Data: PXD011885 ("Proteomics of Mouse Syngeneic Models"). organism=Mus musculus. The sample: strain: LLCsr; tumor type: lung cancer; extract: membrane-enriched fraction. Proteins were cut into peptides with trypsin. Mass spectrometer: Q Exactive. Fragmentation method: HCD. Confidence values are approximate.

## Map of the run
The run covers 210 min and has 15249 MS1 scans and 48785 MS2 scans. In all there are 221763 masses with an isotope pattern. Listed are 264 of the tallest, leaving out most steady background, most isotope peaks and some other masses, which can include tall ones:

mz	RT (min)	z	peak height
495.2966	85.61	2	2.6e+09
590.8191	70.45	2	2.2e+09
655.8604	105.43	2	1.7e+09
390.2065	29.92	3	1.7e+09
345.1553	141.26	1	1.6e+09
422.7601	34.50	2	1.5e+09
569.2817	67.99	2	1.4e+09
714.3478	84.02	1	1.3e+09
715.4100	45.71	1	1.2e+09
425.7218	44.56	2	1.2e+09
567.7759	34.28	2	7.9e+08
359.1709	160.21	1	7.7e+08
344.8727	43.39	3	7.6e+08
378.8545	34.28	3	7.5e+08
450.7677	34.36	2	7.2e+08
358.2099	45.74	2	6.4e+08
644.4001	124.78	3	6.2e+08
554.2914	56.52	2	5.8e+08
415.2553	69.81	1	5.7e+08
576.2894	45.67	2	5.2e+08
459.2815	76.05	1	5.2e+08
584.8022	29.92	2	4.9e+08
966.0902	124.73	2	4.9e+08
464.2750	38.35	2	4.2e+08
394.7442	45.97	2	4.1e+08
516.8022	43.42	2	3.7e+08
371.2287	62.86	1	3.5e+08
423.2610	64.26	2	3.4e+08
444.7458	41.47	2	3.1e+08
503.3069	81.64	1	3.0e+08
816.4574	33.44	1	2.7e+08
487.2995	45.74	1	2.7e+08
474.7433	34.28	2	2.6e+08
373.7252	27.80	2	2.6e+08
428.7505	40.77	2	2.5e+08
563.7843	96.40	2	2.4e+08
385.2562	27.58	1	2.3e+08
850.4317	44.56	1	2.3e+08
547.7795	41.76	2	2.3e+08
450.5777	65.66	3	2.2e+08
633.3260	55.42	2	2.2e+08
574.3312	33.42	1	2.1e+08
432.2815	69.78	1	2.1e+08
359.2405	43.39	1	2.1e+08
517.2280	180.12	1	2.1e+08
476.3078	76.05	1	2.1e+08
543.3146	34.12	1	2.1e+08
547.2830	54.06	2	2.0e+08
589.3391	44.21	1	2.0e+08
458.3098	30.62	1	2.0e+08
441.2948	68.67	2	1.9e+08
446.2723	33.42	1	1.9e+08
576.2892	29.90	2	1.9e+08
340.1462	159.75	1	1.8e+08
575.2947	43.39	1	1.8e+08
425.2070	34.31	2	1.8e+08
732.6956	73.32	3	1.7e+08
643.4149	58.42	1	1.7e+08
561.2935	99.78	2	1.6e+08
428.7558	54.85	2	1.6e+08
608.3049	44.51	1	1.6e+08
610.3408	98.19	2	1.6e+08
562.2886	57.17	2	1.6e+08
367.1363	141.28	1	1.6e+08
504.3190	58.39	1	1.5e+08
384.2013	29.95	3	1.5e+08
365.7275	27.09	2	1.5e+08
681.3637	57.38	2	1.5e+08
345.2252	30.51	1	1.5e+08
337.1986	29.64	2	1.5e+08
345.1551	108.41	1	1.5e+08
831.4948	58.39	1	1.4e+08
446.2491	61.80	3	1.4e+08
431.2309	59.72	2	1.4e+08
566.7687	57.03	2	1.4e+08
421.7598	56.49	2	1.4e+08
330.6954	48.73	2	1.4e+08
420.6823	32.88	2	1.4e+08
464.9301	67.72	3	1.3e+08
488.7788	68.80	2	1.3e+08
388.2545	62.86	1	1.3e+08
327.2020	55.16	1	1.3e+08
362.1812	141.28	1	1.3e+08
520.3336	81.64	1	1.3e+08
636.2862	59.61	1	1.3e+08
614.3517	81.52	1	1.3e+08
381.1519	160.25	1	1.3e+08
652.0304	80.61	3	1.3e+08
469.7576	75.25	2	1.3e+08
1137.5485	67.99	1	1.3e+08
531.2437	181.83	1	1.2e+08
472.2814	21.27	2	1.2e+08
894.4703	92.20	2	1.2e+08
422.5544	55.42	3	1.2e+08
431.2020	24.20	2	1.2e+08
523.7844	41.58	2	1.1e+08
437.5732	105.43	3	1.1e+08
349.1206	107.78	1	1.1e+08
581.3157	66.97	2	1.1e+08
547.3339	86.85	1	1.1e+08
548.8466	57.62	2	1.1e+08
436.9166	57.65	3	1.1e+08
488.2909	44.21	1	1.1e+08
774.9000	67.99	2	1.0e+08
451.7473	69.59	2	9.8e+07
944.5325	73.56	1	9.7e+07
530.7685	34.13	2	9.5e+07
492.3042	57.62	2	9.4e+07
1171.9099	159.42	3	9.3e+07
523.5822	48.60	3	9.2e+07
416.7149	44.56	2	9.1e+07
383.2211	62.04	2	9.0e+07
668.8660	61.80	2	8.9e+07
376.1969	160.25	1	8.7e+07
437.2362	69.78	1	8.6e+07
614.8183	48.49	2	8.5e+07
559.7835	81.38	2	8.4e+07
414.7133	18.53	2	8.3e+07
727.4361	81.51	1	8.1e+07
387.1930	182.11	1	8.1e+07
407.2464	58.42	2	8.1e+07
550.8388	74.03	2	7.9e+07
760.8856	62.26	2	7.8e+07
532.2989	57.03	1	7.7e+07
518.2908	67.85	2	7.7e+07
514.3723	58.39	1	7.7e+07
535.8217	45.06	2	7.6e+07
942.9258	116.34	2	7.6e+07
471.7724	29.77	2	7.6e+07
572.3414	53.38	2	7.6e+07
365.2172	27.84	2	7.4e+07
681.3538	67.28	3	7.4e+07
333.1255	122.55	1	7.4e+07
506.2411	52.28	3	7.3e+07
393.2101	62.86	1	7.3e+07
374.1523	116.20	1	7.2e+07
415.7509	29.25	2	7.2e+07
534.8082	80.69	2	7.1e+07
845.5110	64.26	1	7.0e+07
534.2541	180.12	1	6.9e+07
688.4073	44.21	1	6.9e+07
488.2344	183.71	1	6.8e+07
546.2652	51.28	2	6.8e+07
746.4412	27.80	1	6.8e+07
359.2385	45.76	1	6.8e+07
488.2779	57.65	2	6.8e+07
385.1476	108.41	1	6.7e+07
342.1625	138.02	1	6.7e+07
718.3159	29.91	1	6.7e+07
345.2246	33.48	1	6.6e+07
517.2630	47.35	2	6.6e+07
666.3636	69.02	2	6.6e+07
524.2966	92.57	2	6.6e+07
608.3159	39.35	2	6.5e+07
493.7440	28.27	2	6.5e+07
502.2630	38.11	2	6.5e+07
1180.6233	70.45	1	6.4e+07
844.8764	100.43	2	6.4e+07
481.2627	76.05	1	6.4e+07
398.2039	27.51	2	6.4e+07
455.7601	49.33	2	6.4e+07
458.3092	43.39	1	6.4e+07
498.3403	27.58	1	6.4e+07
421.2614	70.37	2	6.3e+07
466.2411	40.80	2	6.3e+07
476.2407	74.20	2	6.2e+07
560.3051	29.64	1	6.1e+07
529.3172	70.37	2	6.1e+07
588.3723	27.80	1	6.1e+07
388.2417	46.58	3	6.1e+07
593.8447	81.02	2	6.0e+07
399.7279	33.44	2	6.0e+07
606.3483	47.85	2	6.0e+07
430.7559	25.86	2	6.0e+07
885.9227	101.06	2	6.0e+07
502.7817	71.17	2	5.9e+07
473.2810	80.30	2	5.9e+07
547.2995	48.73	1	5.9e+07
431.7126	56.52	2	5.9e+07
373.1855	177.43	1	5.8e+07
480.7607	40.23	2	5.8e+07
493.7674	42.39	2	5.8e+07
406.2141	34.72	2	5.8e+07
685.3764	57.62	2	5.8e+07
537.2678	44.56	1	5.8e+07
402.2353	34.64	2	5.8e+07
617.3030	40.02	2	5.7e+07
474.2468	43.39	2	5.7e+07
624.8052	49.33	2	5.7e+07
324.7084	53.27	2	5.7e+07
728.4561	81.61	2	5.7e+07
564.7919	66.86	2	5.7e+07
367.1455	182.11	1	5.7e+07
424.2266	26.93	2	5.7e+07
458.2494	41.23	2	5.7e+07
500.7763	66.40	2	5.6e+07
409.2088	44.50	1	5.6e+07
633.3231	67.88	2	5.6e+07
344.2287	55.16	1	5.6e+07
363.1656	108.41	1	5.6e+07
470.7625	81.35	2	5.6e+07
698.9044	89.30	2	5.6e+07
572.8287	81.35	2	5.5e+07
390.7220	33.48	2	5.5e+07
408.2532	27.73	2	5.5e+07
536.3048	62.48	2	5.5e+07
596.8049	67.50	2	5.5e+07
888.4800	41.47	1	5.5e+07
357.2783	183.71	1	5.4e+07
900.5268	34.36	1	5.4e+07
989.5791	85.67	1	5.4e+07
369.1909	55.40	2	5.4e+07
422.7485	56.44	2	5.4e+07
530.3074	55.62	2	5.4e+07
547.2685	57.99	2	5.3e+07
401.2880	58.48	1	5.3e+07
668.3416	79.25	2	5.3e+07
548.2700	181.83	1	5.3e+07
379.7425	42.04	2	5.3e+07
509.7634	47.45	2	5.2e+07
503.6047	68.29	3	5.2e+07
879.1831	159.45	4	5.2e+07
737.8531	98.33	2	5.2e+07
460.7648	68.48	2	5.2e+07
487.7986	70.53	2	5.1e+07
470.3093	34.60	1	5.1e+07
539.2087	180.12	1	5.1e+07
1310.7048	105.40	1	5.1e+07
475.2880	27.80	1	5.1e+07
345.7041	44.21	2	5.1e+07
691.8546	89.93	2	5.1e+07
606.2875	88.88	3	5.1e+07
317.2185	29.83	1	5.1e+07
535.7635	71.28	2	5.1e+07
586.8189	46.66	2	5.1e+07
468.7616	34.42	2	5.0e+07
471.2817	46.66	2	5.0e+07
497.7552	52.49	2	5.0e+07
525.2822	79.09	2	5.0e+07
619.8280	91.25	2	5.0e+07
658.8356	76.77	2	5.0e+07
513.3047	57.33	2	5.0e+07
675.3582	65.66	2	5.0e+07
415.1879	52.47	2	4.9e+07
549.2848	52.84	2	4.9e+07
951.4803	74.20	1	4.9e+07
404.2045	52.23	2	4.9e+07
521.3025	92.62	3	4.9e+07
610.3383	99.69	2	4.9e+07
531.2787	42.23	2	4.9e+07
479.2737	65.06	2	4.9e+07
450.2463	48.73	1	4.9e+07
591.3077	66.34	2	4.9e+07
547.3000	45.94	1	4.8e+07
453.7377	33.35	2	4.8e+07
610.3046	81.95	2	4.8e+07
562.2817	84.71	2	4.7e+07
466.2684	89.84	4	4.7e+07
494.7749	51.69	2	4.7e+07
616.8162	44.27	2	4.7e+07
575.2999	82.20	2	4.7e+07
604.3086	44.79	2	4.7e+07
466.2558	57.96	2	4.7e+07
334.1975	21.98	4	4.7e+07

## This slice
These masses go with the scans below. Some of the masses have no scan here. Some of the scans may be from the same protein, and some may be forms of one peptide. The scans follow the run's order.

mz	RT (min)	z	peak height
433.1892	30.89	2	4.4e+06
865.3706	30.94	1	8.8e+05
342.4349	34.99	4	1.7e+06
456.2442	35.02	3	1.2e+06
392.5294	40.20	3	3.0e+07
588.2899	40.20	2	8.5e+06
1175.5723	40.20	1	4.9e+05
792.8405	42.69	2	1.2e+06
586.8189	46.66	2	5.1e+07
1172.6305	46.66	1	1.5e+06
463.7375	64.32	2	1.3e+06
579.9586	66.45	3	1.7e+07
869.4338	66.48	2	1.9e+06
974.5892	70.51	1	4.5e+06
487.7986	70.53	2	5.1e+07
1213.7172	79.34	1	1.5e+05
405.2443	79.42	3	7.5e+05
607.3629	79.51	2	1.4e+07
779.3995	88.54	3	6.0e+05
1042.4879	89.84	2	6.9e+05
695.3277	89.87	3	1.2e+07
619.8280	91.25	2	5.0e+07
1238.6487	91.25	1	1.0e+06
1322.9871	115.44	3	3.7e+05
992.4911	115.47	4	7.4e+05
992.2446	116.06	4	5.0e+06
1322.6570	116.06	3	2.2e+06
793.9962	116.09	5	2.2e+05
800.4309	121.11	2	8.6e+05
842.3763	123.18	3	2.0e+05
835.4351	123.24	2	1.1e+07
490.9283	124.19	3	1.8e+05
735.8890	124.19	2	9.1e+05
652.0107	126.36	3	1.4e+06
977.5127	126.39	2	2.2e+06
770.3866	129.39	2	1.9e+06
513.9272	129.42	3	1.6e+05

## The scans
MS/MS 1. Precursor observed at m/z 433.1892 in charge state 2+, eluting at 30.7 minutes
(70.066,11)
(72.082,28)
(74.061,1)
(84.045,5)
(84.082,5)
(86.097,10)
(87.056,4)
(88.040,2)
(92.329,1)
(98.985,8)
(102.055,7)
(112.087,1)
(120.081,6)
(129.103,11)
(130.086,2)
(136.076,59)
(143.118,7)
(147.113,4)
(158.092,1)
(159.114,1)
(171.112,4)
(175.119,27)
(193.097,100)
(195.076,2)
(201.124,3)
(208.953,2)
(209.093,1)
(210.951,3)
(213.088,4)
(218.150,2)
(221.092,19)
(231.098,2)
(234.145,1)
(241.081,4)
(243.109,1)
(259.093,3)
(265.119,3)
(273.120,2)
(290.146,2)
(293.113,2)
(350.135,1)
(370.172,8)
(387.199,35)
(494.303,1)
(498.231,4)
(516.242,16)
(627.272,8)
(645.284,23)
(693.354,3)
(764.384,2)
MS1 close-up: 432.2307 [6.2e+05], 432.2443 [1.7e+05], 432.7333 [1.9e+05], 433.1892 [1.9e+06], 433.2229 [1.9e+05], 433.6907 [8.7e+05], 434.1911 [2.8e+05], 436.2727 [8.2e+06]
Assignments:
y1 +R: 175.119
y2 +D: 290.146
y3 +P: 387.199
y4 +E: 516.242
y5 +E: 645.284
b2 +GY: 221.092
b3 +E: 350.135
y1-NH3: 158.092
y2-NH3: 273.120
y3-NH3: 370.172
y4-H2O: 498.231
y5-H2O: 627.272
a2: 193.097
internal-PD: 213.088
internal-EE-CO: 231.098
internal-EE-H2O: 241.081
internal-EE: 259.093
internal-YE-CO: 265.119
internal-YE: 293.113
imm. P: 70.066
imm. E-H2O: 84.045
imm. D: 88.040
imm. E: 102.055
imm. R-NH3: 112.087
imm. Y: 136.076
Shortlist:
#1 GYEEPDR | 99%
Protein: Transferrin receptor protein 1 (Tfrc, Q62351)

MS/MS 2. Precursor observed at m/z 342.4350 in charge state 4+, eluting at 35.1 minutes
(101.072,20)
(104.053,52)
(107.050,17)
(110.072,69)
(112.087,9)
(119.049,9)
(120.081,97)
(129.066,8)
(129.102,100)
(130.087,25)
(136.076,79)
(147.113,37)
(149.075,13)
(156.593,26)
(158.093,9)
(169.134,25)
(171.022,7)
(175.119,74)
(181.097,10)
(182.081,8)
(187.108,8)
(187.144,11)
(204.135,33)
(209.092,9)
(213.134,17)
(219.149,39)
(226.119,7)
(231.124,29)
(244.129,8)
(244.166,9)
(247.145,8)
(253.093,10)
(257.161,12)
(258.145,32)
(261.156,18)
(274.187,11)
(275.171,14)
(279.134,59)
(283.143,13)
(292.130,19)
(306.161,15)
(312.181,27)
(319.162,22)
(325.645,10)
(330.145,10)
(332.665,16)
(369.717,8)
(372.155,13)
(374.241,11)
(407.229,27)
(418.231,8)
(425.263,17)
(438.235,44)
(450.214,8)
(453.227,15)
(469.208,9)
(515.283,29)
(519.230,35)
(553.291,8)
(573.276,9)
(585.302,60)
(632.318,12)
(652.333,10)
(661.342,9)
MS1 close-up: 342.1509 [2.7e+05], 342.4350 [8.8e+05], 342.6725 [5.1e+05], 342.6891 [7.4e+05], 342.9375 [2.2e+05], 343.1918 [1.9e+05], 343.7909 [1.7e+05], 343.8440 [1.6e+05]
Assignments:
y1 +K: 147.113
y2 +G: 204.135
y3 +D: 319.162
y4 +V: 418.231
y5 +P: 515.283
y5²⁺: 258.145
y1-H2O: 129.102
y1-NH3: 130.087
y2-NH3: 187.108
y10-NH3²⁺: 553.291
imm. Q: 101.072
imm. M: 104.053
imm. H: 110.072
Shortlist:
#1 IMQDVKHPVDGK | 99%
Protein: Transferrin receptor protein 1 (Tfrc, Q62351)

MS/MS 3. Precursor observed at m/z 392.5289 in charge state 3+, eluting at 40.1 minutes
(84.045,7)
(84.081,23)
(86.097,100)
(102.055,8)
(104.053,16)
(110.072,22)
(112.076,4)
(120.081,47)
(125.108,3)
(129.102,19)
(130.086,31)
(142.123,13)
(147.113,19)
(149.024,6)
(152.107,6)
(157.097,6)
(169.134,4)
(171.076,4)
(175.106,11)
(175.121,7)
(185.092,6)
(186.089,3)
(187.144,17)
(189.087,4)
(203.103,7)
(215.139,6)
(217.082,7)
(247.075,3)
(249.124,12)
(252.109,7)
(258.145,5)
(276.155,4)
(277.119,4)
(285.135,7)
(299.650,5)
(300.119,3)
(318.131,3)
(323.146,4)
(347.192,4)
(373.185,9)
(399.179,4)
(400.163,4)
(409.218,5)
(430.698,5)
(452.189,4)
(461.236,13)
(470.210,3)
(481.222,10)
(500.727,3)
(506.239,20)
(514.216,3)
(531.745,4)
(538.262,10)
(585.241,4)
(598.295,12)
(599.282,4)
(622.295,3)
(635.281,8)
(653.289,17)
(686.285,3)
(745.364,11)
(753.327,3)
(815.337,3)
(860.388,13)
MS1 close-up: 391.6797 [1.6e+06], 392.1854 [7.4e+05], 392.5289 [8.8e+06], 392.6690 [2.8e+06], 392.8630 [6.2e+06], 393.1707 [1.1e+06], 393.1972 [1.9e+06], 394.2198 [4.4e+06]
Assignments:
y1 +K: 147.113
y2 +E: 276.155
y3 +A: 347.192
y4 +N: 461.236
y5 +H: 598.295
y5²⁺: 299.650
y6 +F: 745.364
y6²⁺: 373.185
y7 +D: 860.388
y7²⁺: 430.698
y8²⁺ +T: 481.222
y9²⁺ +T: 531.745
b2 +LT: 215.139
y1-H2O: 129.102
y1-NH3: 130.086
y2-H2O: 258.145
a2: 187.144
internal-TT-CO: 175.106
internal-TT-H2O: 185.092
internal-NA: 186.089
internal-TD-CO: 189.087
internal-TT: 203.103
internal-TD: 217.082
internal-HN: 252.109
internal-FH: 285.135
internal-TTD-H2O: 300.119
internal-TTD: 318.131
internal-HNA: 323.146
internal-FHN: 399.179
internal-DFH: 400.163
internal-HNAE: 452.189
imm. E-H2O: 84.045
imm. K-NH3: 84.081
imm. L/I: 86.097
imm. E: 102.055
imm. H: 110.072
imm. F: 120.081
Shortlist:
#1 LTTDFHNAEK | 99%
Protein: Transferrin receptor protein 1 (Tfrc, Q62351)

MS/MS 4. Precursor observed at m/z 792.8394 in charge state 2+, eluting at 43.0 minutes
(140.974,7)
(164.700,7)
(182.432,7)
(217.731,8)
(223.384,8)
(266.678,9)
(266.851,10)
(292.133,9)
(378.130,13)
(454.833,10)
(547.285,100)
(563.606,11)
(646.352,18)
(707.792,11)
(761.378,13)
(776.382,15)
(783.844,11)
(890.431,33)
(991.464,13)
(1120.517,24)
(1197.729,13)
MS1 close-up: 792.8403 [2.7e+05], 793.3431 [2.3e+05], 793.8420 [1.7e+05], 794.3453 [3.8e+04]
Assignments:
y5: 547.285
y6 +V: 646.352
y7 +D: 761.378
y8 +E: 890.431
y9 +T: 991.464
y10 +E: 1120.517
precursor-H2O²⁺: 783.844
internal-ETM(ox): 378.130
Shortlist:
#1 SETM(ox)ETEDVPTSSR | 90%
Protein: Transferrin receptor protein 1 (Tfrc, Q62351)

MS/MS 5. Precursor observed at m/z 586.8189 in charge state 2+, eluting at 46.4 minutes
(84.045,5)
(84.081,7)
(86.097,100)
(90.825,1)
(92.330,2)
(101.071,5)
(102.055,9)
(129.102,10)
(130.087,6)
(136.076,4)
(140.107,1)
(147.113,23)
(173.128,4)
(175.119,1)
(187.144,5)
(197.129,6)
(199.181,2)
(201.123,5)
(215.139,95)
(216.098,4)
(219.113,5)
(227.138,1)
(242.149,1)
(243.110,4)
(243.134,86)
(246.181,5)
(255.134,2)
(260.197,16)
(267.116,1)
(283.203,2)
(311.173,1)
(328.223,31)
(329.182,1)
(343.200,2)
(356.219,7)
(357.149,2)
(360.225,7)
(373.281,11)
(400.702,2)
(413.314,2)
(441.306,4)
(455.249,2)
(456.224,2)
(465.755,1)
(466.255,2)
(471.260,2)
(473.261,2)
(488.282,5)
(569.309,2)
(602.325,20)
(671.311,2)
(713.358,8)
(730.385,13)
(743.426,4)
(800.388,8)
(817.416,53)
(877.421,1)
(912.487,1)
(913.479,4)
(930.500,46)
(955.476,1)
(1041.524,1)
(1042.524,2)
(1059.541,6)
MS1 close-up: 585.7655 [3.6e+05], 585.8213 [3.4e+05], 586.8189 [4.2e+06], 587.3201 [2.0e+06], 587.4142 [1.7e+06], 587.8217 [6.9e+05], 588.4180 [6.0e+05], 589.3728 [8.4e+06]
Assignments:
y1 +K: 147.113
y2 +V: 246.181
y3 +N: 360.225
y4 +Q: 488.282
y5 +N: 602.325
y6 +Q: 730.385
y7 +S: 817.416
y8 +L: 930.500
y8²⁺: 465.755
y9 +E: 1059.541
b2 +LE: 243.134
b3 +L: 356.219
y1-H2O: 129.102
y1-NH3: 130.087
y3-NH3: 343.200
y4-NH3: 471.260
y6-NH3: 713.358
y7-NH3: 800.388
y7-NH3²⁺: 400.702
y8-H2O: 912.487
y8-NH3: 913.479
y9-H2O: 1041.524
y9-NH3: 1042.524
a2: 215.139
a3: 328.223
internal-LS-CO: 173.128
internal-LS: 201.123
internal-SQ: 216.098
internal-QN: 243.110
internal-LSQ-H2O: 311.173
internal-LSQ: 329.182
internal-NQN: 357.149
imm. E-H2O: 84.045
imm. K-NH3: 84.081
imm. L/I: 86.097
imm. Q: 101.071
imm. E: 102.055
Shortlist:
#1 LELSQNQNVK | 99%
Protein: Transferrin receptor protein 1 (Tfrc, Q62351)

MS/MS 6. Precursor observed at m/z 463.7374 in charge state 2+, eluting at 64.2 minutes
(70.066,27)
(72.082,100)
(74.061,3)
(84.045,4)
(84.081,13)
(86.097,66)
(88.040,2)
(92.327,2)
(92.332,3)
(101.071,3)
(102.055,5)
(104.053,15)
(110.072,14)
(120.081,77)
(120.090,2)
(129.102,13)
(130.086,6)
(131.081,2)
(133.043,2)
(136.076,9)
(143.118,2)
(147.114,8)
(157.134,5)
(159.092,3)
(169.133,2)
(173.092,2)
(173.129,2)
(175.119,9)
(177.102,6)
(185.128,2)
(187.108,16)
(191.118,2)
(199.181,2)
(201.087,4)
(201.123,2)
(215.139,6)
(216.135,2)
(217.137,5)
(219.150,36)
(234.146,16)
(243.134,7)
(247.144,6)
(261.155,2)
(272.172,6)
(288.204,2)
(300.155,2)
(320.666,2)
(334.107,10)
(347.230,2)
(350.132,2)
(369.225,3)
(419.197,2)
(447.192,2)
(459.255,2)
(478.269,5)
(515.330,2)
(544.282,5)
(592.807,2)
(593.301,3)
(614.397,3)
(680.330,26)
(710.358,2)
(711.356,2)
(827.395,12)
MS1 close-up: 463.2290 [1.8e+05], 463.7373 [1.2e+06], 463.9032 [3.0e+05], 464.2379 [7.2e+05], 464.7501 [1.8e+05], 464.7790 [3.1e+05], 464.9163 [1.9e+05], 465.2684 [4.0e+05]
Assignments:
y1 +K: 147.114
y2 +S: 234.146
y3 +I: 347.230
y4 +M: 478.269
y5 +D: 593.301
y6 +S: 680.330
y7 +F: 827.395
b2 +VF: 247.144
y1-H2O: 129.102
y1-NH3: 130.086
y2-H2O: 216.135
a2: 219.150
internal-IS-CO: 173.129
internal-IS: 201.123
internal-SDM: 334.107
internal-SDMI: 447.192
imm. V: 72.082
imm. K-NH3: 84.081
imm. L/I: 86.097
imm. D: 88.040
imm. M: 104.053
imm. F: 120.081
Shortlist:
#1 VFSDMISK | 99%
Protein: Transferrin receptor protein 1 (Tfrc, Q62351)

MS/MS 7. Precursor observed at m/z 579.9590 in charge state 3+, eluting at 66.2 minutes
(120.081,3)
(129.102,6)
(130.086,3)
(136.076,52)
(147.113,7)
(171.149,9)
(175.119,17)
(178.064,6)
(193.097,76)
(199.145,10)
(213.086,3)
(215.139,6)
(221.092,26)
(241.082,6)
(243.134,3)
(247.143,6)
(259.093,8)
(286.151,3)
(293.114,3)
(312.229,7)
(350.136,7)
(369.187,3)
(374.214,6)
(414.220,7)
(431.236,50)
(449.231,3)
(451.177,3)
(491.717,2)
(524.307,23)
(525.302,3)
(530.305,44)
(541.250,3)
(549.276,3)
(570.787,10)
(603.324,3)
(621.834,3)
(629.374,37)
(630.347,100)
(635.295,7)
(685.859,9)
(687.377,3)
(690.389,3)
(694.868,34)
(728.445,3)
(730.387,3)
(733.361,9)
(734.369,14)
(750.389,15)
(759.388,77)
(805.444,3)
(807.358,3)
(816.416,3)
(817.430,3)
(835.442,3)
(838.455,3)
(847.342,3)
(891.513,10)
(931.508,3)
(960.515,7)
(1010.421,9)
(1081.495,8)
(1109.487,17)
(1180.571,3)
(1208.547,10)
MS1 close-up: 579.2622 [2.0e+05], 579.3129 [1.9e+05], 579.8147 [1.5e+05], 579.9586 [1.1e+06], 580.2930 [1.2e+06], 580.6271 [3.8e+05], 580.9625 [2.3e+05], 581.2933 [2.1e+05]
Relative to scan 1, this peptide measures about 872.49 Da heavier. Shared peaks include that scan's b2, b3 and y1.
Assignments:
y1 +R: 175.119
y3 +AQ: 374.214
y4 +G: 431.236
y5 +V: 530.305
y6 +V: 629.374
y7 +V: 728.445
y8 +Y: 891.513
y9²⁺ +R: 524.307
y11²⁺ +PD: 630.347
y12²⁺ +E: 694.868
y13²⁺ +E: 759.388
b2 +GY: 221.092
b3 +E: 350.136
b8: 1010.421
b9 +V: 1109.487
y2-NH3: 286.151
y11-NH3²⁺: 621.834
y12-H2O²⁺: 685.859
y13-H2O²⁺: 750.389
a2: 193.097
a9: 1081.495
internal-VV-CO: 171.149
internal-VV: 199.145
internal-PD: 213.086
internal-EE-H2O: 241.082
internal-EE: 259.093
internal-YE: 293.114
internal-PDR: 369.187
internal-PDRYVV: 730.387
imm. Y: 136.076
Shortlist:
#1 GYEEPDRYVVVGAQR | 99%
Protein: Transferrin receptor protein 1 (Tfrc, Q62351)

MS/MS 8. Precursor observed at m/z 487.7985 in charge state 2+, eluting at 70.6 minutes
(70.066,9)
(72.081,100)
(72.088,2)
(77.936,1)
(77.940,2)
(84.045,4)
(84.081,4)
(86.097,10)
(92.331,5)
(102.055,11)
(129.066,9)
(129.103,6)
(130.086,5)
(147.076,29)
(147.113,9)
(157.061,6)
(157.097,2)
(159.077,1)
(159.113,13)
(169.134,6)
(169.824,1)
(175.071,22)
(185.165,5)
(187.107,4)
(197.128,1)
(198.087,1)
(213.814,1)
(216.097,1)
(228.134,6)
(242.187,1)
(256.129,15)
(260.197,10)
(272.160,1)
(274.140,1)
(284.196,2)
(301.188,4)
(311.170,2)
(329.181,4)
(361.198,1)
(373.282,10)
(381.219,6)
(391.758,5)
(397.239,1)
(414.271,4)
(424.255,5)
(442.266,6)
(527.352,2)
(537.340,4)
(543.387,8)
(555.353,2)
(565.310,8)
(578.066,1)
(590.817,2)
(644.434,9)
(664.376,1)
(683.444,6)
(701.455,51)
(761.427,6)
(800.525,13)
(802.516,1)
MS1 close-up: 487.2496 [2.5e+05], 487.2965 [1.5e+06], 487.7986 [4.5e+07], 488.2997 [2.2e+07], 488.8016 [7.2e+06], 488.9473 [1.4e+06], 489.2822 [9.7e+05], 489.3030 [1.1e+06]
Assignments:
y1 +K: 147.113
y2 +L: 260.197
y3 +L: 373.282
y5 +GL: 543.387
y6 +T: 644.434
y7 +G: 701.455
y8 +V: 800.525
b2 +SS: 175.071
b3 +V: 274.140
y1-H2O: 129.103
y1-NH3: 130.086
y2-H2O: 242.187
y7-H2O: 683.444
y8-H2O²⁺: 391.758
b2-H2O: 157.061
b3-H2O: 256.129
a2: 147.076
internal-VG: 157.097
internal-GT: 159.077
internal-SV-CO: 159.113
internal-SV: 187.107
internal-GTG-H2O: 198.087
internal-GTG: 216.097
internal-TGL: 272.160
internal-GLL: 284.196
internal-GTGL: 329.181
imm. V: 72.081
imm. K-NH3: 84.081
imm. L/I: 86.097
Shortlist:
#1 SSVGTGLLLK | 99%
Protein: Transferrin receptor protein 1 (Tfrc, Q62351)

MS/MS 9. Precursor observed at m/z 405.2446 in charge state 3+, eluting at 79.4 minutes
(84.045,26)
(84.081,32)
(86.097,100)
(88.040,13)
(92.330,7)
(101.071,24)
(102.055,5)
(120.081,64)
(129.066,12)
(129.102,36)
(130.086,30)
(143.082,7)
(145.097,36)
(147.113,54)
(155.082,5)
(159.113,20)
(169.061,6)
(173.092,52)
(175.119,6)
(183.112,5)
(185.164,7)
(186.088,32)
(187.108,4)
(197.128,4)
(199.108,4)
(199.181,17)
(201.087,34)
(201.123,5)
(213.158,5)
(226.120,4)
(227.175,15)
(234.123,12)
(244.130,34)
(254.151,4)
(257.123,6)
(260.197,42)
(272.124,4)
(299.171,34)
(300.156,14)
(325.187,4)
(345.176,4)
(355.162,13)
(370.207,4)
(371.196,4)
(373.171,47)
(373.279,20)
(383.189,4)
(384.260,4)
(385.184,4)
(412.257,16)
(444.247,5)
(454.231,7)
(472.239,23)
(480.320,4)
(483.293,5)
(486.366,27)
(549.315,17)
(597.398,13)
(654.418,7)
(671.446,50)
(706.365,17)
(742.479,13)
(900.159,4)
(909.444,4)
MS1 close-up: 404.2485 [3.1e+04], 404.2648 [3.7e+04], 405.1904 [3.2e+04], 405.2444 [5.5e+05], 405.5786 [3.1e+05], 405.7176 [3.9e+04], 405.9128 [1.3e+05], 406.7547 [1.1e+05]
Assignments:
y1 +K: 147.113
y2 +I: 260.197
y3 +I: 373.279
y4 +L: 486.366
y6 +GQ: 671.446
y7 +A: 742.479
b2 +TA: 173.092
b3 +A: 244.130
b4 +E: 373.171
b5 +V: 472.239
y1-H2O: 129.102
y1-NH3: 130.086
y5-NH3: 597.398
y6-NH3: 654.418
b2-H2O: 155.082
b3-H2O: 226.120
b4-H2O: 355.162
b5-H2O: 454.231
a2: 145.097
a4: 345.176
a5: 444.247
internal-AG: 129.066
internal-AA: 143.082
internal-GQ: 186.088
internal-LI-CO: 199.181
internal-AE: 201.087
internal-LI: 227.175
internal-AGQ: 257.123
internal-AAE: 272.124
internal-GQL: 299.171
internal-AEV: 300.156
internal-AGQL: 370.207
internal-GQLI: 412.257
imm. E-H2O: 84.045
imm. K-NH3: 84.081
imm. L/I: 86.097
imm. Q: 101.071
imm. E: 102.055
Shortlist:
#1 TAAEVAGQLIIK | 99%
Protein: Transferrin receptor protein 1 (Tfrc, Q62351)

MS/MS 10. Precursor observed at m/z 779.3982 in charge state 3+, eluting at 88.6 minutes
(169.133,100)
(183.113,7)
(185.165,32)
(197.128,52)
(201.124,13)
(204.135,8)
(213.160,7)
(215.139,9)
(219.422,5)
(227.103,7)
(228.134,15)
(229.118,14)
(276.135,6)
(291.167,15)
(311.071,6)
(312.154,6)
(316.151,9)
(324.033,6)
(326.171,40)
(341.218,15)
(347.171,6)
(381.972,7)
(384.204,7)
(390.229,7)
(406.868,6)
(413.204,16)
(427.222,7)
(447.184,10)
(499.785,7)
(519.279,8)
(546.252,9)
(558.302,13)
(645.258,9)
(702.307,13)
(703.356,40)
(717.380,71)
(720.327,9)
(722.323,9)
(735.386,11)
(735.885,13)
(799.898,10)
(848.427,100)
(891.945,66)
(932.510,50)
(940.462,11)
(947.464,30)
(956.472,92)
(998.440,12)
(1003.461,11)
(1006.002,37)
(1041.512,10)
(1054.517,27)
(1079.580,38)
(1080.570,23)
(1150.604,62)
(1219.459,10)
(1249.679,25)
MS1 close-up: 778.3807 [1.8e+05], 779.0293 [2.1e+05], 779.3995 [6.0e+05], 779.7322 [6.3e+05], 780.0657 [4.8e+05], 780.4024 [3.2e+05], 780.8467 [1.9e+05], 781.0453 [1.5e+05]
Assignments:
y2 +GK: 204.135
y3 +S: 291.167
y4 +V: 390.229
y5 +E: 519.279
y7 +PT: 717.380
y9 +SK: 932.510
y10 +F: 1079.580
y11 +A: 1150.604
y12 +V: 1249.679
y14²⁺ +GY: 735.386
y15²⁺ +E: 799.898
y16²⁺ +P: 848.427
y17²⁺ +S: 891.945
y18²⁺ +E: 956.472
y19²⁺ +V: 1006.002
y20²⁺ +P: 1054.517
y20³⁺: 703.356
b2 +LD: 229.118
b3 +P: 326.171
y18-H2O²⁺: 947.464
a2: 201.124
internal-PV-CO: 169.133
internal-PV: 197.128
internal-PE: 227.103
internal-DPV: 312.154
internal-VES: 316.151
internal-PVES: 413.204
internal-PTEV: 427.222
internal-PEGY: 447.184
internal-PEGYV: 546.252
y14²⁺ iso1: 735.885
Shortlist:
#1 LDPVESPEGYVAFSKPTEVSGK | 99%
Protein: Transferrin receptor protein 1 (Tfrc, Q62351)

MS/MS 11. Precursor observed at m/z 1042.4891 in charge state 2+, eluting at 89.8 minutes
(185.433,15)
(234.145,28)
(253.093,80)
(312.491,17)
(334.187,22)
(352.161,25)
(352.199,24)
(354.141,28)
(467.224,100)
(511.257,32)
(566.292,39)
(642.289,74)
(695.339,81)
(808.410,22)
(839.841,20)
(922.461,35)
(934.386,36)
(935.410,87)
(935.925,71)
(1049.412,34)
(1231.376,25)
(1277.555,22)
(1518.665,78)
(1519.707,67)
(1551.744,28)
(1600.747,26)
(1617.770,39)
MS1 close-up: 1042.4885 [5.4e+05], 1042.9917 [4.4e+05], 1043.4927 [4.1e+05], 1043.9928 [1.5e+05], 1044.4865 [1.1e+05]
Assignments:
y2 +SK: 234.145
y4 +YN: 511.257
y5 +M: 642.289
y7 +YE: 934.386
y8 +D: 1049.412
y12: 1518.665
y13 +V: 1617.770
y15²⁺ +HD: 935.410
b3 +LTH: 352.199
b4 +D: 467.224
b5 +V: 566.292
b6 +E: 695.339
b7 +L: 808.410
b8 +N: 922.461
y13-NH3: 1600.747
b3-H2O: 334.187
internal-HD: 253.093
internal-HDV: 352.161
internal-THD: 354.141
Shortlist:
#1 LTHDVELNLDYEMYNSK | 99%
Protein: Transferrin receptor protein 1 (Tfrc, Q62351)

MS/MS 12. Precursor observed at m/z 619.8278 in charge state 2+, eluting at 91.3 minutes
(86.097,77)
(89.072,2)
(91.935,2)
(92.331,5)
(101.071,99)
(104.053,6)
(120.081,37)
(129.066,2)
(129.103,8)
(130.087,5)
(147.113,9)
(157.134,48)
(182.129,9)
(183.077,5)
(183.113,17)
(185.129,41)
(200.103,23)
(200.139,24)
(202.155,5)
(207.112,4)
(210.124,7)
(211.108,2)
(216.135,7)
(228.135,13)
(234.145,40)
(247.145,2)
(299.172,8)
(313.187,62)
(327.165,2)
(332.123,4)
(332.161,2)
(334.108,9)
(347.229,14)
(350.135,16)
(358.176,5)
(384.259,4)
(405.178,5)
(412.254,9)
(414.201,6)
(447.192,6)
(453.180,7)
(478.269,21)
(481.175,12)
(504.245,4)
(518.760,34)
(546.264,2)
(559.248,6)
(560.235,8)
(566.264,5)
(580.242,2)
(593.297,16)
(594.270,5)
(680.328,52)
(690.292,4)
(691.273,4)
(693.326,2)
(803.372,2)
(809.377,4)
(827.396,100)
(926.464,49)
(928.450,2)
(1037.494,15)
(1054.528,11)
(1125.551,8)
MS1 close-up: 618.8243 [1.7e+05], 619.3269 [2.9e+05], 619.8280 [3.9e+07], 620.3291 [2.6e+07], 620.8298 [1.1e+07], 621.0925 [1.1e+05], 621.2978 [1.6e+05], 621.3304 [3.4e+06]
Compared with scan 6, the neutral mass is about 312.18 Da heavier. Shared peaks include scan 6's y1, y2, y3, y4, y5, y6 and y7.
Assignments:
y1 +K: 147.113
y2 +S: 234.145
y3 +I: 347.229
y4 +M: 478.269
y5 +D: 593.297
y6 +S: 680.328
y7 +F: 827.396
y7²⁺: 414.201
y8 +V: 926.464
y9 +Q: 1054.528
y10 +A: 1125.551
b2 +LA: 185.129
b3 +Q: 313.187
b4 +V: 412.254
y1-H2O: 129.103
y1-NH3: 130.087
y2-H2O: 216.135
y9-NH3: 1037.494
y9-H2O²⁺: 518.760
a2: 157.134
a4: 384.259
internal-AQ: 200.103
internal-QV-CO: 200.139
internal-QV: 228.135
internal-VF: 247.145
internal-AQV: 299.172
internal-FSD-H2O: 332.123
internal-MIS: 332.161
internal-SDM: 334.108
internal-FSD: 350.135
internal-SDMI: 447.192
internal-FSDM: 481.175
imm. L/I: 86.097
imm. Q: 101.071
imm. M: 104.053
imm. F: 120.081
Shortlist:
#1 LAQVFSDMISK | 99%
Protein: Transferrin receptor protein 1 (Tfrc, Q62351)

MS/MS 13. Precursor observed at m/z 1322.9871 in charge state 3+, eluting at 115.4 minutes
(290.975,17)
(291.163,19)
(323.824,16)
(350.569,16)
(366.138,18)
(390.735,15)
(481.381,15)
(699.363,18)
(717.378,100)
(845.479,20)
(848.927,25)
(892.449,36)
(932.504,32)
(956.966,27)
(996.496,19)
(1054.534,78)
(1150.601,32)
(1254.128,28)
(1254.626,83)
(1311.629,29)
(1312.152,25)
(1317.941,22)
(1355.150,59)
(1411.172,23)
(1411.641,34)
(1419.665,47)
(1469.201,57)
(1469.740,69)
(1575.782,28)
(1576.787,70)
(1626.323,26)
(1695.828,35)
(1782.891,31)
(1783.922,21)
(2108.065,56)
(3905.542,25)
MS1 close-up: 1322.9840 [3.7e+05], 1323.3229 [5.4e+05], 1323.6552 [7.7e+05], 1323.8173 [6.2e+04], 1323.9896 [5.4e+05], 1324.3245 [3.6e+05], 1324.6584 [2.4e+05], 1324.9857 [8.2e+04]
Against scan 10, this peptide measures about 1630.77 Da heavier. Shared peaks include scan 10's y3, y7, y9, y11 and y20²⁺.
Assignments:
y3 +SGK: 291.163
y7: 717.378
y8 +K: 845.479
y9 +S: 932.504
y11 +AF: 1150.601
y14 +GYV: 1469.740
y16 +PE: 1695.828
y17 +S: 1782.891
y20 +PVE: 2108.065
y20²⁺: 1054.534
y24²⁺: 1254.128
y25²⁺ +N(deam): 1311.629
y26²⁺ +S: 1355.150
y30²⁺: 1575.782
y7-H2O: 699.363
Shortlist:
#1 SSIGQNMVTIVQSN(deam)GNLDPVESPEGYVAFSKPTEVSGK | 80%
#2 SSIGQNMVTIVQSNGN(deam)LDPVESPEGYVAFSKPTEVSGK | 5%
Too few site-determining ions to place the modification firmly.
Protein: Transferrin receptor protein 1 (Tfrc, Q62351)

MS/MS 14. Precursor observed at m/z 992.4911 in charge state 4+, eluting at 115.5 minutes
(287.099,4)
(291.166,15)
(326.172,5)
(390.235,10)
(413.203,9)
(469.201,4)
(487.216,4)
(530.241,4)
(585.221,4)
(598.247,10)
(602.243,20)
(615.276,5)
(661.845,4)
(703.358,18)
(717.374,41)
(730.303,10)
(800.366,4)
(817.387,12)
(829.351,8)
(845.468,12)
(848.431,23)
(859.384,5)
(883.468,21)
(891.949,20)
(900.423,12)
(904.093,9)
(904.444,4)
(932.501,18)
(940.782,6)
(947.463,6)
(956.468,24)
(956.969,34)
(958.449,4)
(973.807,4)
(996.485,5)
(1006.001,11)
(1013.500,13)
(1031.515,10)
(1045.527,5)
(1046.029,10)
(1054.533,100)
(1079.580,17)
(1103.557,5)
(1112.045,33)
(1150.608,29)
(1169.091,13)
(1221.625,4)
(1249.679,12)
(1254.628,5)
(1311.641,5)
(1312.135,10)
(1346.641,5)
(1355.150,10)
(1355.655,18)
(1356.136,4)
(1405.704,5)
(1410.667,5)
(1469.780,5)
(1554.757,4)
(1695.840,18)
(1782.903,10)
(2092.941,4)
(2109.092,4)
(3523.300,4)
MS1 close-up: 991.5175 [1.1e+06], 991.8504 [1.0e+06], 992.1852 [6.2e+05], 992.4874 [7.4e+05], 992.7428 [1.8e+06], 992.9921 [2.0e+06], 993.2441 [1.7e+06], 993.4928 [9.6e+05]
Relative to scan 10, the neutral mass is about 1630.76 Da heavier. The peaks in common include that scan's y11, y12, y16²⁺, y17²⁺, y18²⁺, y19²⁺, y20²⁺ and y20³⁺.
Assignments:
y3 +SGK: 291.166
y4 +V: 390.235
y7 +PTE: 717.374
y8 +K: 845.468
y9 +S: 932.501
y10 +F: 1079.580
y11 +A: 1150.608
y12 +V: 1249.679
y14 +GY: 1469.780
y16 +PE: 1695.840
y16²⁺: 848.431
y17 +S: 1782.903
y17²⁺: 891.949
y18²⁺ +E: 956.468
y19²⁺ +V: 1006.001
y20²⁺ +P: 1054.533
y20³⁺: 703.358
y21²⁺ +D: 1112.045
y25²⁺: 1311.641
y26²⁺ +S: 1355.150
b8: 817.387
b10 +TI: 1031.515
y18-H2O²⁺: 947.463
y20-H2O²⁺: 1045.527
y20-NH3²⁺: 1046.029
y26-NH3²⁺: 1346.641
y27-NH3²⁺: 1410.667
b8-NH3: 800.366
b9-H2O: 900.423
b10-H2O: 1013.500
internal-N(deam)GN: 287.099
internal-LDP: 326.172
internal-PVES: 413.203
y18²⁺ iso1: 956.969
y25²⁺ iso1: 1312.135
y26²⁺ iso1: 1355.655
Shortlist:
#1 SSIGQNMVTIVQSN(deam)GNLDPVESPEGYVAFSKPTEVSGK | 65%
#2 SSIGQNMVTIVQSNGN(deam)LDPVESPEGYVAFSKPTEVSGK | 30%
Too few site-determining ions to place the modification firmly.
Protein: Transferrin receptor protein 1 (Tfrc, Q62351)

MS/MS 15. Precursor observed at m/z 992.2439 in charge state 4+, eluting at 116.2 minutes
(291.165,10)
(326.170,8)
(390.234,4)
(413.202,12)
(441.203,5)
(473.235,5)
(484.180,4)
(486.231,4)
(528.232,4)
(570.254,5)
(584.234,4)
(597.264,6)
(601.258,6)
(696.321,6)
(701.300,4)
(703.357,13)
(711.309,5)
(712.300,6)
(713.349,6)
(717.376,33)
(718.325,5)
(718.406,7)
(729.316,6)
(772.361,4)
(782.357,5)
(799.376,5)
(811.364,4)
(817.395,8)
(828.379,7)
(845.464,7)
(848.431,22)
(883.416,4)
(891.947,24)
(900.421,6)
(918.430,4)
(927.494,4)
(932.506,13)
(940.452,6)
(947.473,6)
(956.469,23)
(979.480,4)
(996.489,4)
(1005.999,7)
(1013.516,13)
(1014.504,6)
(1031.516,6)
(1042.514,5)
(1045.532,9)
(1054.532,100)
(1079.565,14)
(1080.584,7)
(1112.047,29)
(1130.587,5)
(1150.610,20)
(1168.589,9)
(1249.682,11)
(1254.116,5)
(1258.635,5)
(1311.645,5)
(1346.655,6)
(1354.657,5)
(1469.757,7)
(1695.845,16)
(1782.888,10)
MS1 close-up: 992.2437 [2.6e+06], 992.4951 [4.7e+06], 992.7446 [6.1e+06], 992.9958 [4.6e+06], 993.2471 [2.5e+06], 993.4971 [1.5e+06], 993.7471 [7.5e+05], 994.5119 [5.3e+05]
Compared with scan 10, the neutral mass is about 1629.77 Da heavier. Shared peaks include that scan's y11, y12, y16²⁺, y17²⁺, y18²⁺, y19²⁺, y20²⁺ and y20³⁺.
Assignments:
y3 +SGK: 291.165
y4 +V: 390.234
y7 +PTE: 717.376
y8 +K: 845.464
y9 +S: 932.506
y10 +F: 1079.565
y11 +A: 1150.610
y12 +V: 1249.682
y14 +GY: 1469.757
y16 +PE: 1695.845
y16²⁺: 848.431
y17 +S: 1782.888
y17²⁺: 891.947
y18²⁺ +E: 956.469
y19²⁺ +V: 1005.999
y20²⁺ +P: 1054.532
y20³⁺: 703.357
y21²⁺ +D: 1112.047
y22²⁺ +L: 1168.589
y24²⁺ +GN: 1254.116
y26²⁺ +SN: 1354.657
b5: 473.235
b7 +NM: 718.325
b8 +V: 817.395
b9 +T: 918.430
b10 +I: 1031.516
b11 +V: 1130.587
b12 +Q: 1258.635
y18-H2O²⁺: 947.473
y20-H2O²⁺: 1045.532
b6-NH3: 570.254
b7-NH3: 701.300
b8-H2O: 799.376
b9-H2O: 900.421
b10-H2O: 1013.516
b10-NH3: 1014.504
internal-LDP: 326.170
internal-PVES: 413.202
Shortlist:
#1 SSIGQNMVTIVQSNGNLDPVESPEGYVAFSKPTEVSGK | 99%
Protein: Transferrin receptor protein 1 (Tfrc, Q62351)

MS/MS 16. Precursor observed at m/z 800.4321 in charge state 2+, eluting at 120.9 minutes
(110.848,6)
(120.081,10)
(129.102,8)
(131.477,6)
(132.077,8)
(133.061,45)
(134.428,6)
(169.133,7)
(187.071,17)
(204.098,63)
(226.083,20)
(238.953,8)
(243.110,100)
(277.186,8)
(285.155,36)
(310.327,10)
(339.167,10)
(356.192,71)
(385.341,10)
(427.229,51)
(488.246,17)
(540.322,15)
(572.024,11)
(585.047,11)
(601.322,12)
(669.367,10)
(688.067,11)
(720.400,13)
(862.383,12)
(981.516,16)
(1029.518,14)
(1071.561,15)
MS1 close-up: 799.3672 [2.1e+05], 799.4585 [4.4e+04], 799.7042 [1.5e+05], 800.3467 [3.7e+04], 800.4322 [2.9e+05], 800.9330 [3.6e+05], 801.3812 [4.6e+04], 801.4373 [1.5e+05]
Assignments:
y1 +N: 133.061
y2 +A: 204.098
y5 +QGV: 488.246
b2 +NQ: 243.110
b3 +L: 356.192
b4 +A: 427.229
y2-NH3: 187.071
y3-H2O: 285.155
b2-NH3: 226.083
b3-NH3: 339.167
b9-H2O: 981.516
Shortlist:
#1 NQLALATWTIQGVAN | 99%
Protein: Transferrin receptor protein 1 (Tfrc, Q62351)

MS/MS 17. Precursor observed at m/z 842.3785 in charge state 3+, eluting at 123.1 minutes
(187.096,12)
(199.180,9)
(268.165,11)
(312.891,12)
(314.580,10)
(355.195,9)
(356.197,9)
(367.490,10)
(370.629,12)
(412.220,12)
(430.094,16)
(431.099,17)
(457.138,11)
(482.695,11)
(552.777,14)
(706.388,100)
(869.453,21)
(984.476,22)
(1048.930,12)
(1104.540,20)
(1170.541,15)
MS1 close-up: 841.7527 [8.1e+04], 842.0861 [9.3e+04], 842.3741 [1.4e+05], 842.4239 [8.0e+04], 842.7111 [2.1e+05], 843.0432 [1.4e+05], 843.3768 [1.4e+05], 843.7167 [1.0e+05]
Assignments:
y6: 706.388
y7 +Y: 869.453
y8 +D: 984.476
y10 +DA: 1170.541
b4: 355.195
internal-GIP: 268.165
Shortlist:
#1 SGIPAVSFC(cam)FC(cam)EDADYPYLGTR | 60%
#2 something else | 40%
Protein: Transferrin receptor protein 1 (Tfrc, Q62351), if the peptide is right

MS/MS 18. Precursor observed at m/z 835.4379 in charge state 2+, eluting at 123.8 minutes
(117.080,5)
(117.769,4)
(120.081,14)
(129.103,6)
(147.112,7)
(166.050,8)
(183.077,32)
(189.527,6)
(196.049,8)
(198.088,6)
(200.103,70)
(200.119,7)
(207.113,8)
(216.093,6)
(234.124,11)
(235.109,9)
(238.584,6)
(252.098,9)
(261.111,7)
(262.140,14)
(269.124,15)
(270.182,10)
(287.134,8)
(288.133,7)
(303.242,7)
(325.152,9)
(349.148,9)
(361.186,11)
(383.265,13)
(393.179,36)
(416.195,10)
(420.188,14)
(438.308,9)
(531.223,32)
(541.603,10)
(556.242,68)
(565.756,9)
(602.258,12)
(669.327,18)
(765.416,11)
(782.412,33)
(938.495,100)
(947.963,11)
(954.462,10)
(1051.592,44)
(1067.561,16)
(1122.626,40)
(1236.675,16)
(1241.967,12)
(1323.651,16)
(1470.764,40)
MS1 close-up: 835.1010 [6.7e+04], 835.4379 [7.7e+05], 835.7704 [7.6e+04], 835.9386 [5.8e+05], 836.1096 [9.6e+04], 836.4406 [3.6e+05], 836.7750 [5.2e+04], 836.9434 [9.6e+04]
Assignments:
y1 +K: 147.112
y2 +D: 262.140
y3 +M: 393.179
y4 +Y: 556.242
y5 +I: 669.327
y6 +L: 782.412
y8 +GV: 938.495
y9 +I: 1051.592
y10 +A: 1122.626
y11 +N: 1236.675
y13 +SF: 1470.764
b2 +AQ: 200.103
b3 +S: 287.134
y1-H2O: 129.103
b2-NH3: 183.077
b3-H2O: 269.124
b4-H2O: 416.195
b5-NH3: 531.223
b6-NH3: 602.258
internal-SF-CO: 207.113
internal-SF: 235.109
internal-IGV: 270.182
internal-SFN: 349.148
internal-IGVL: 383.265
internal-SFNA: 420.188
imm. F: 120.081
Shortlist:
#1 AQSFNAIGVLIYMDK | 99%
Protein: Transferrin receptor protein 1 (Tfrc, Q62351)

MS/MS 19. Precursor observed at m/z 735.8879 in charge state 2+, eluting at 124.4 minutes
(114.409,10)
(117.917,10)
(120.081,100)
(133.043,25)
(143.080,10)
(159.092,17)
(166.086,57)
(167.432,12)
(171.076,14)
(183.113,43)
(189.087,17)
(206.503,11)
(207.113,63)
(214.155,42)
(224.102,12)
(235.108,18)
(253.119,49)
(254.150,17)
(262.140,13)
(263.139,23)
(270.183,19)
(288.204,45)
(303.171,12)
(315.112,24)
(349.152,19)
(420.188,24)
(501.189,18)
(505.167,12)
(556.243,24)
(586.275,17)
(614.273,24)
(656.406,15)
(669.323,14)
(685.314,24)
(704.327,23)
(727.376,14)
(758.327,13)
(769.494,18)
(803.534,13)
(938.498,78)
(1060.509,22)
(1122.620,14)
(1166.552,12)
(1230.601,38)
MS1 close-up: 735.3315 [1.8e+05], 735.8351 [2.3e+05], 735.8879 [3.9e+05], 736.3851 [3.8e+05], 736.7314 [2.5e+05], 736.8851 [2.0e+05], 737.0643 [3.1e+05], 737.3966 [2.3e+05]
Compared with scan 18, this peptide measures about 199.10 Da lighter. Shared peaks include scan 18's y2, y4, y5, y8 and y10.
Assignments:
y2 +DK: 262.140
y4 +YM: 556.243
y5 +I: 669.323
y8 +GVL: 938.498
y10 +AI: 1122.620
b2 +SF: 235.108
b3 +N: 349.152
b4 +A: 420.188
a2: 207.113
precursor-NH3²⁺: 727.376
internal-IGV: 270.183
imm. F: 120.081
Shortlist:
#1 SFNAIGVLIYMDK | 99%
Protein: Transferrin receptor protein 1 (Tfrc, Q62351)

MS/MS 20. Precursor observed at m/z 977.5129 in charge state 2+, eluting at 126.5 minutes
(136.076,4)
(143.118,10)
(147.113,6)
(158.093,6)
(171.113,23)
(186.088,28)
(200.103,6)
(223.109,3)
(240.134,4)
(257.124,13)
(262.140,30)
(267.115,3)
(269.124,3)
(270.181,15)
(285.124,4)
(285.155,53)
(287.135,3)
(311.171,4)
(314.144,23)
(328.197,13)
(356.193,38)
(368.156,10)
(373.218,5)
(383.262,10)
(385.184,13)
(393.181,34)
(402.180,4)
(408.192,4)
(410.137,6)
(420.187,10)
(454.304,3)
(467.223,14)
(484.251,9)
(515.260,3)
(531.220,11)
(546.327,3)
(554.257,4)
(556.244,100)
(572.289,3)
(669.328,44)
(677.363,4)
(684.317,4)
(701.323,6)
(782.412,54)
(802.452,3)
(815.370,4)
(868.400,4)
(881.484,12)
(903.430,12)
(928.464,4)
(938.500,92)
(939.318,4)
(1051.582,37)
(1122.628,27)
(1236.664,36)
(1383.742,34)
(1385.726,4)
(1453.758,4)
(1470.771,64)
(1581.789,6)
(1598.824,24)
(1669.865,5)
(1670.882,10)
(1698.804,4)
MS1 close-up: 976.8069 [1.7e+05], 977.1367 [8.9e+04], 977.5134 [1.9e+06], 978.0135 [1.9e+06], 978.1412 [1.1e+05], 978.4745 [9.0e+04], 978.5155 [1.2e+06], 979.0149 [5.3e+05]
Against scan 18, this peptide measures about 284.15 Da heavier. Shared peaks include that scan's y4, y5, y6, y8, y9, y10, y11 and y13. Shifted by that mass: scan 18's b2 to 484.251 (b5 here).
Assignments:
y1 +K: 147.113
y2 +D: 262.140
y3 +M: 393.181
y4 +Y: 556.244
y5 +I: 669.328
y6 +L: 782.412
y7 +V: 881.484
y8 +G: 938.500
y9 +I: 1051.582
y10 +A: 1122.628
y11 +N: 1236.664
y12 +F: 1383.742
y13 +S: 1470.771
y14 +Q: 1598.824
y15 +A: 1669.865
b2 +VA: 171.113
b3 +N: 285.155
b4 +A: 356.193
b5 +Q: 484.251
b9: 903.430
y13-NH3: 1453.758
y14-NH3: 1581.789
b5-NH3: 467.223
b6-NH3: 554.257
b7-NH3: 701.323
b8-NH3: 815.370
a2: 143.118
a4: 328.197
internal-AN-CO: 158.093
internal-AN: 186.088
internal-AQ: 200.103
internal-ANA: 257.124
internal-AQS-H2O: 269.124
internal-IGV: 270.181
internal-AQS: 287.135
internal-NAQ: 314.144
internal-IGVL: 383.262
internal-ANAQ: 385.184
internal-IYM: 408.192
internal-YMD: 410.137
internal-SFNA: 420.187
imm. Y: 136.076
Shortlist:
#1 VANAQSFNAIGVLIYMDK | 99%
Protein: Transferrin receptor protein 1 (Tfrc, Q62351)

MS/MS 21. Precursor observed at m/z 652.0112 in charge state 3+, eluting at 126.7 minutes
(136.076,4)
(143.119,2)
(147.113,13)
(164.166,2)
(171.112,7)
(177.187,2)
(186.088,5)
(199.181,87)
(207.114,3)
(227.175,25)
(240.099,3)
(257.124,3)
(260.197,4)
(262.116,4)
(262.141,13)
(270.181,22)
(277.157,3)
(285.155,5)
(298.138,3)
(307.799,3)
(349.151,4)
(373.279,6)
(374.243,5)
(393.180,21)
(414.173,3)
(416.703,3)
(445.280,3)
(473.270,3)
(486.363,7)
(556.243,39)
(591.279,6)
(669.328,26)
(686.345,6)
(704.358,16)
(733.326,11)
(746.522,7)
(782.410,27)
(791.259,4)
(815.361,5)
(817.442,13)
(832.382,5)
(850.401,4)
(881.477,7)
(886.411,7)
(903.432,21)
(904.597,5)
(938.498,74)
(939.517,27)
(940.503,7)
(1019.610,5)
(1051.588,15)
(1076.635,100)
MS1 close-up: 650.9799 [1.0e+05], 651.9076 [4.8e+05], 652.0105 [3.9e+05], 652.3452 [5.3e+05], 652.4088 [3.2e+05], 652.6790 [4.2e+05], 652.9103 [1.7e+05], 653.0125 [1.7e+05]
Same neutral mass as scan 20, in a different charge state and at about the same time. Shared peaks include that scan's y2, y3, y4, y5, y6, y7, y8 and y9.
Assignments:
y1 +K: 147.113
y2 +D: 262.141
y3 +M: 393.180
y4 +Y: 556.243
y5 +I: 669.328
y6 +L: 782.410
y7 +V: 881.477
y8 +G: 938.498
y9 +I: 1051.588
b2 +VA: 171.112
b3 +N: 285.155
b9: 903.432
b8-NH3: 815.361
b9-NH3: 886.411
a2: 143.119
internal-AN: 186.088
internal-LI-CO: 199.181
internal-LI: 227.175
internal-ANA: 257.124
internal-FN: 262.116
internal-IGV: 270.181
internal-IY: 277.157
internal-SFN: 349.151
imm. Y: 136.076
Shortlist:
#1 VANAQSFNAIGVLIYMDK | 99%
Protein: Transferrin receptor protein 1 (Tfrc, Q62351)

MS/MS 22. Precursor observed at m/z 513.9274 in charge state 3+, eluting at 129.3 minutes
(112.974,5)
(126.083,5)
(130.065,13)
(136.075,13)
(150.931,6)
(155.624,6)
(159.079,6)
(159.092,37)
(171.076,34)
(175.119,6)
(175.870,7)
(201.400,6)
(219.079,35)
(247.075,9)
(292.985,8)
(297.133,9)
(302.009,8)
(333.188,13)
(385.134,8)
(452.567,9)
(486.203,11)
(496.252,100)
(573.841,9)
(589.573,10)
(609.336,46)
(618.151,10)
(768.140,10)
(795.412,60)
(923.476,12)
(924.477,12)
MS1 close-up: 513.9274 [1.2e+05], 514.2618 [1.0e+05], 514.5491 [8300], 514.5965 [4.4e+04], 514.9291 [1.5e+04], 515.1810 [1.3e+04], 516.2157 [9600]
Assignments:
y1 +R: 175.119
y3 +SA: 333.188
y4 +Y: 496.252
y5 +L: 609.336
y6 +W: 795.412
y7 +Q: 923.476
b2 +DM: 247.075
b5-H2O: 486.203
a2: 219.079
imm. Y: 136.075
imm. W: 159.092
y7 iso1: 924.477
Shortlist:
#1 DMGLSLQWLYSAR | 99%
Protein: Transferrin receptor protein 1 (Tfrc, Q62351)

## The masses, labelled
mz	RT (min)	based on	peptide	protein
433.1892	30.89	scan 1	GYEEPDR	Tfrc
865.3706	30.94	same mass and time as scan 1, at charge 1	GYEEPDR	Tfrc
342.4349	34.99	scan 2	IMQDVKHPVDGK	Tfrc
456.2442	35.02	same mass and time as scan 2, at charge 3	IMQDVKHPVDGK	Tfrc
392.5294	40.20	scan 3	LTTDFHNAEK	Tfrc
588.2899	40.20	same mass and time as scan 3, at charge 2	LTTDFHNAEK	Tfrc
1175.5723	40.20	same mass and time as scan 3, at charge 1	LTTDFHNAEK	Tfrc
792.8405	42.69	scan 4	SETM(ox)ETEDVPTSSR	Tfrc
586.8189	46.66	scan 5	LELSQNQNVK	Tfrc
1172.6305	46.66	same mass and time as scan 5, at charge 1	LELSQNQNVK	Tfrc
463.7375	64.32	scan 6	VFSDMISK	Tfrc
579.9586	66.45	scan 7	GYEEPDRYVVVGAQR	Tfrc
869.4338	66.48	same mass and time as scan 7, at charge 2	GYEEPDRYVVVGAQR	Tfrc
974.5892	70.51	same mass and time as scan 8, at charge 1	SSVGTGLLLK	Tfrc
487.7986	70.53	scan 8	SSVGTGLLLK	Tfrc
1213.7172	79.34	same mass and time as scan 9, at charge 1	TAAEVAGQLIIK	Tfrc
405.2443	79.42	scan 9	TAAEVAGQLIIK	Tfrc
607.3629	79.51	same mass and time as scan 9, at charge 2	TAAEVAGQLIIK	Tfrc
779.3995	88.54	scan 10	LDPVESPEGYVAFSKPTEVSGK	Tfrc
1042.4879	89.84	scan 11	LTHDVELNLDYEMYNSK	Tfrc
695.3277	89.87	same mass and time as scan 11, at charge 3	LTHDVELNLDYEMYNSK	Tfrc
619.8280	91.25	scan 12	LAQVFSDMISK	Tfrc
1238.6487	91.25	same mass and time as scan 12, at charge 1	LAQVFSDMISK	Tfrc
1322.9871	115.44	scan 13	SSIGQNMVTIVQSN(deam)GNLDPVESPEGYVAFSKPTEVSGK (site uncertain)	Tfrc
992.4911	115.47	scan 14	SSIGQNMVTIVQSN(deam)GNLDPVESPEGYVAFSKPTEVSGK (site uncertain)	Tfrc
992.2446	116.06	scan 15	SSIGQNMVTIVQSNGNLDPVESPEGYVAFSKPTEVSGK	Tfrc
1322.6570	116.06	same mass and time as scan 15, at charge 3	SSIGQNMVTIVQSNGNLDPVESPEGYVAFSKPTEVSGK	Tfrc
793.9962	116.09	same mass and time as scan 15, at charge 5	SSIGQNMVTIVQSNGNLDPVESPEGYVAFSKPTEVSGK	Tfrc
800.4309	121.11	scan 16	NQLALATWTIQGVAN	Tfrc
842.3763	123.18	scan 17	SGIPAVSFC(cam)FC(cam)EDADYPYLGTR (uncertain)	Tfrc, if the peptide is right
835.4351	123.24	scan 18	AQSFNAIGVLIYMDK	Tfrc
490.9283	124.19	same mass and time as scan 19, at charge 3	SFNAIGVLIYMDK	Tfrc
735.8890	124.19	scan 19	SFNAIGVLIYMDK	Tfrc
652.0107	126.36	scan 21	VANAQSFNAIGVLIYMDK	Tfrc
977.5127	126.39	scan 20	VANAQSFNAIGVLIYMDK	Tfrc
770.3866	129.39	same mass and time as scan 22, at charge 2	DMGLSLQWLYSAR	Tfrc
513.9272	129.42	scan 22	DMGLSLQWLYSAR	Tfrc

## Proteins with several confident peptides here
- Scans 1, 2, 3, 4, 5, 6, 7, 8, 9, 10, 11, 12, 13, 14, 15, 16, 18, 19, 20, 21 and 22: 18 peptides of Transferrin receptor protein 1 (Tfrc, Q62351). These scans cover residues 110-123, 196-233, 270-287, 367-376, 397-411, 422-442, 512-523, 592-620, 637-649, 659-668 and 736-750 of its 763 residues. Scan 17 may belong here too.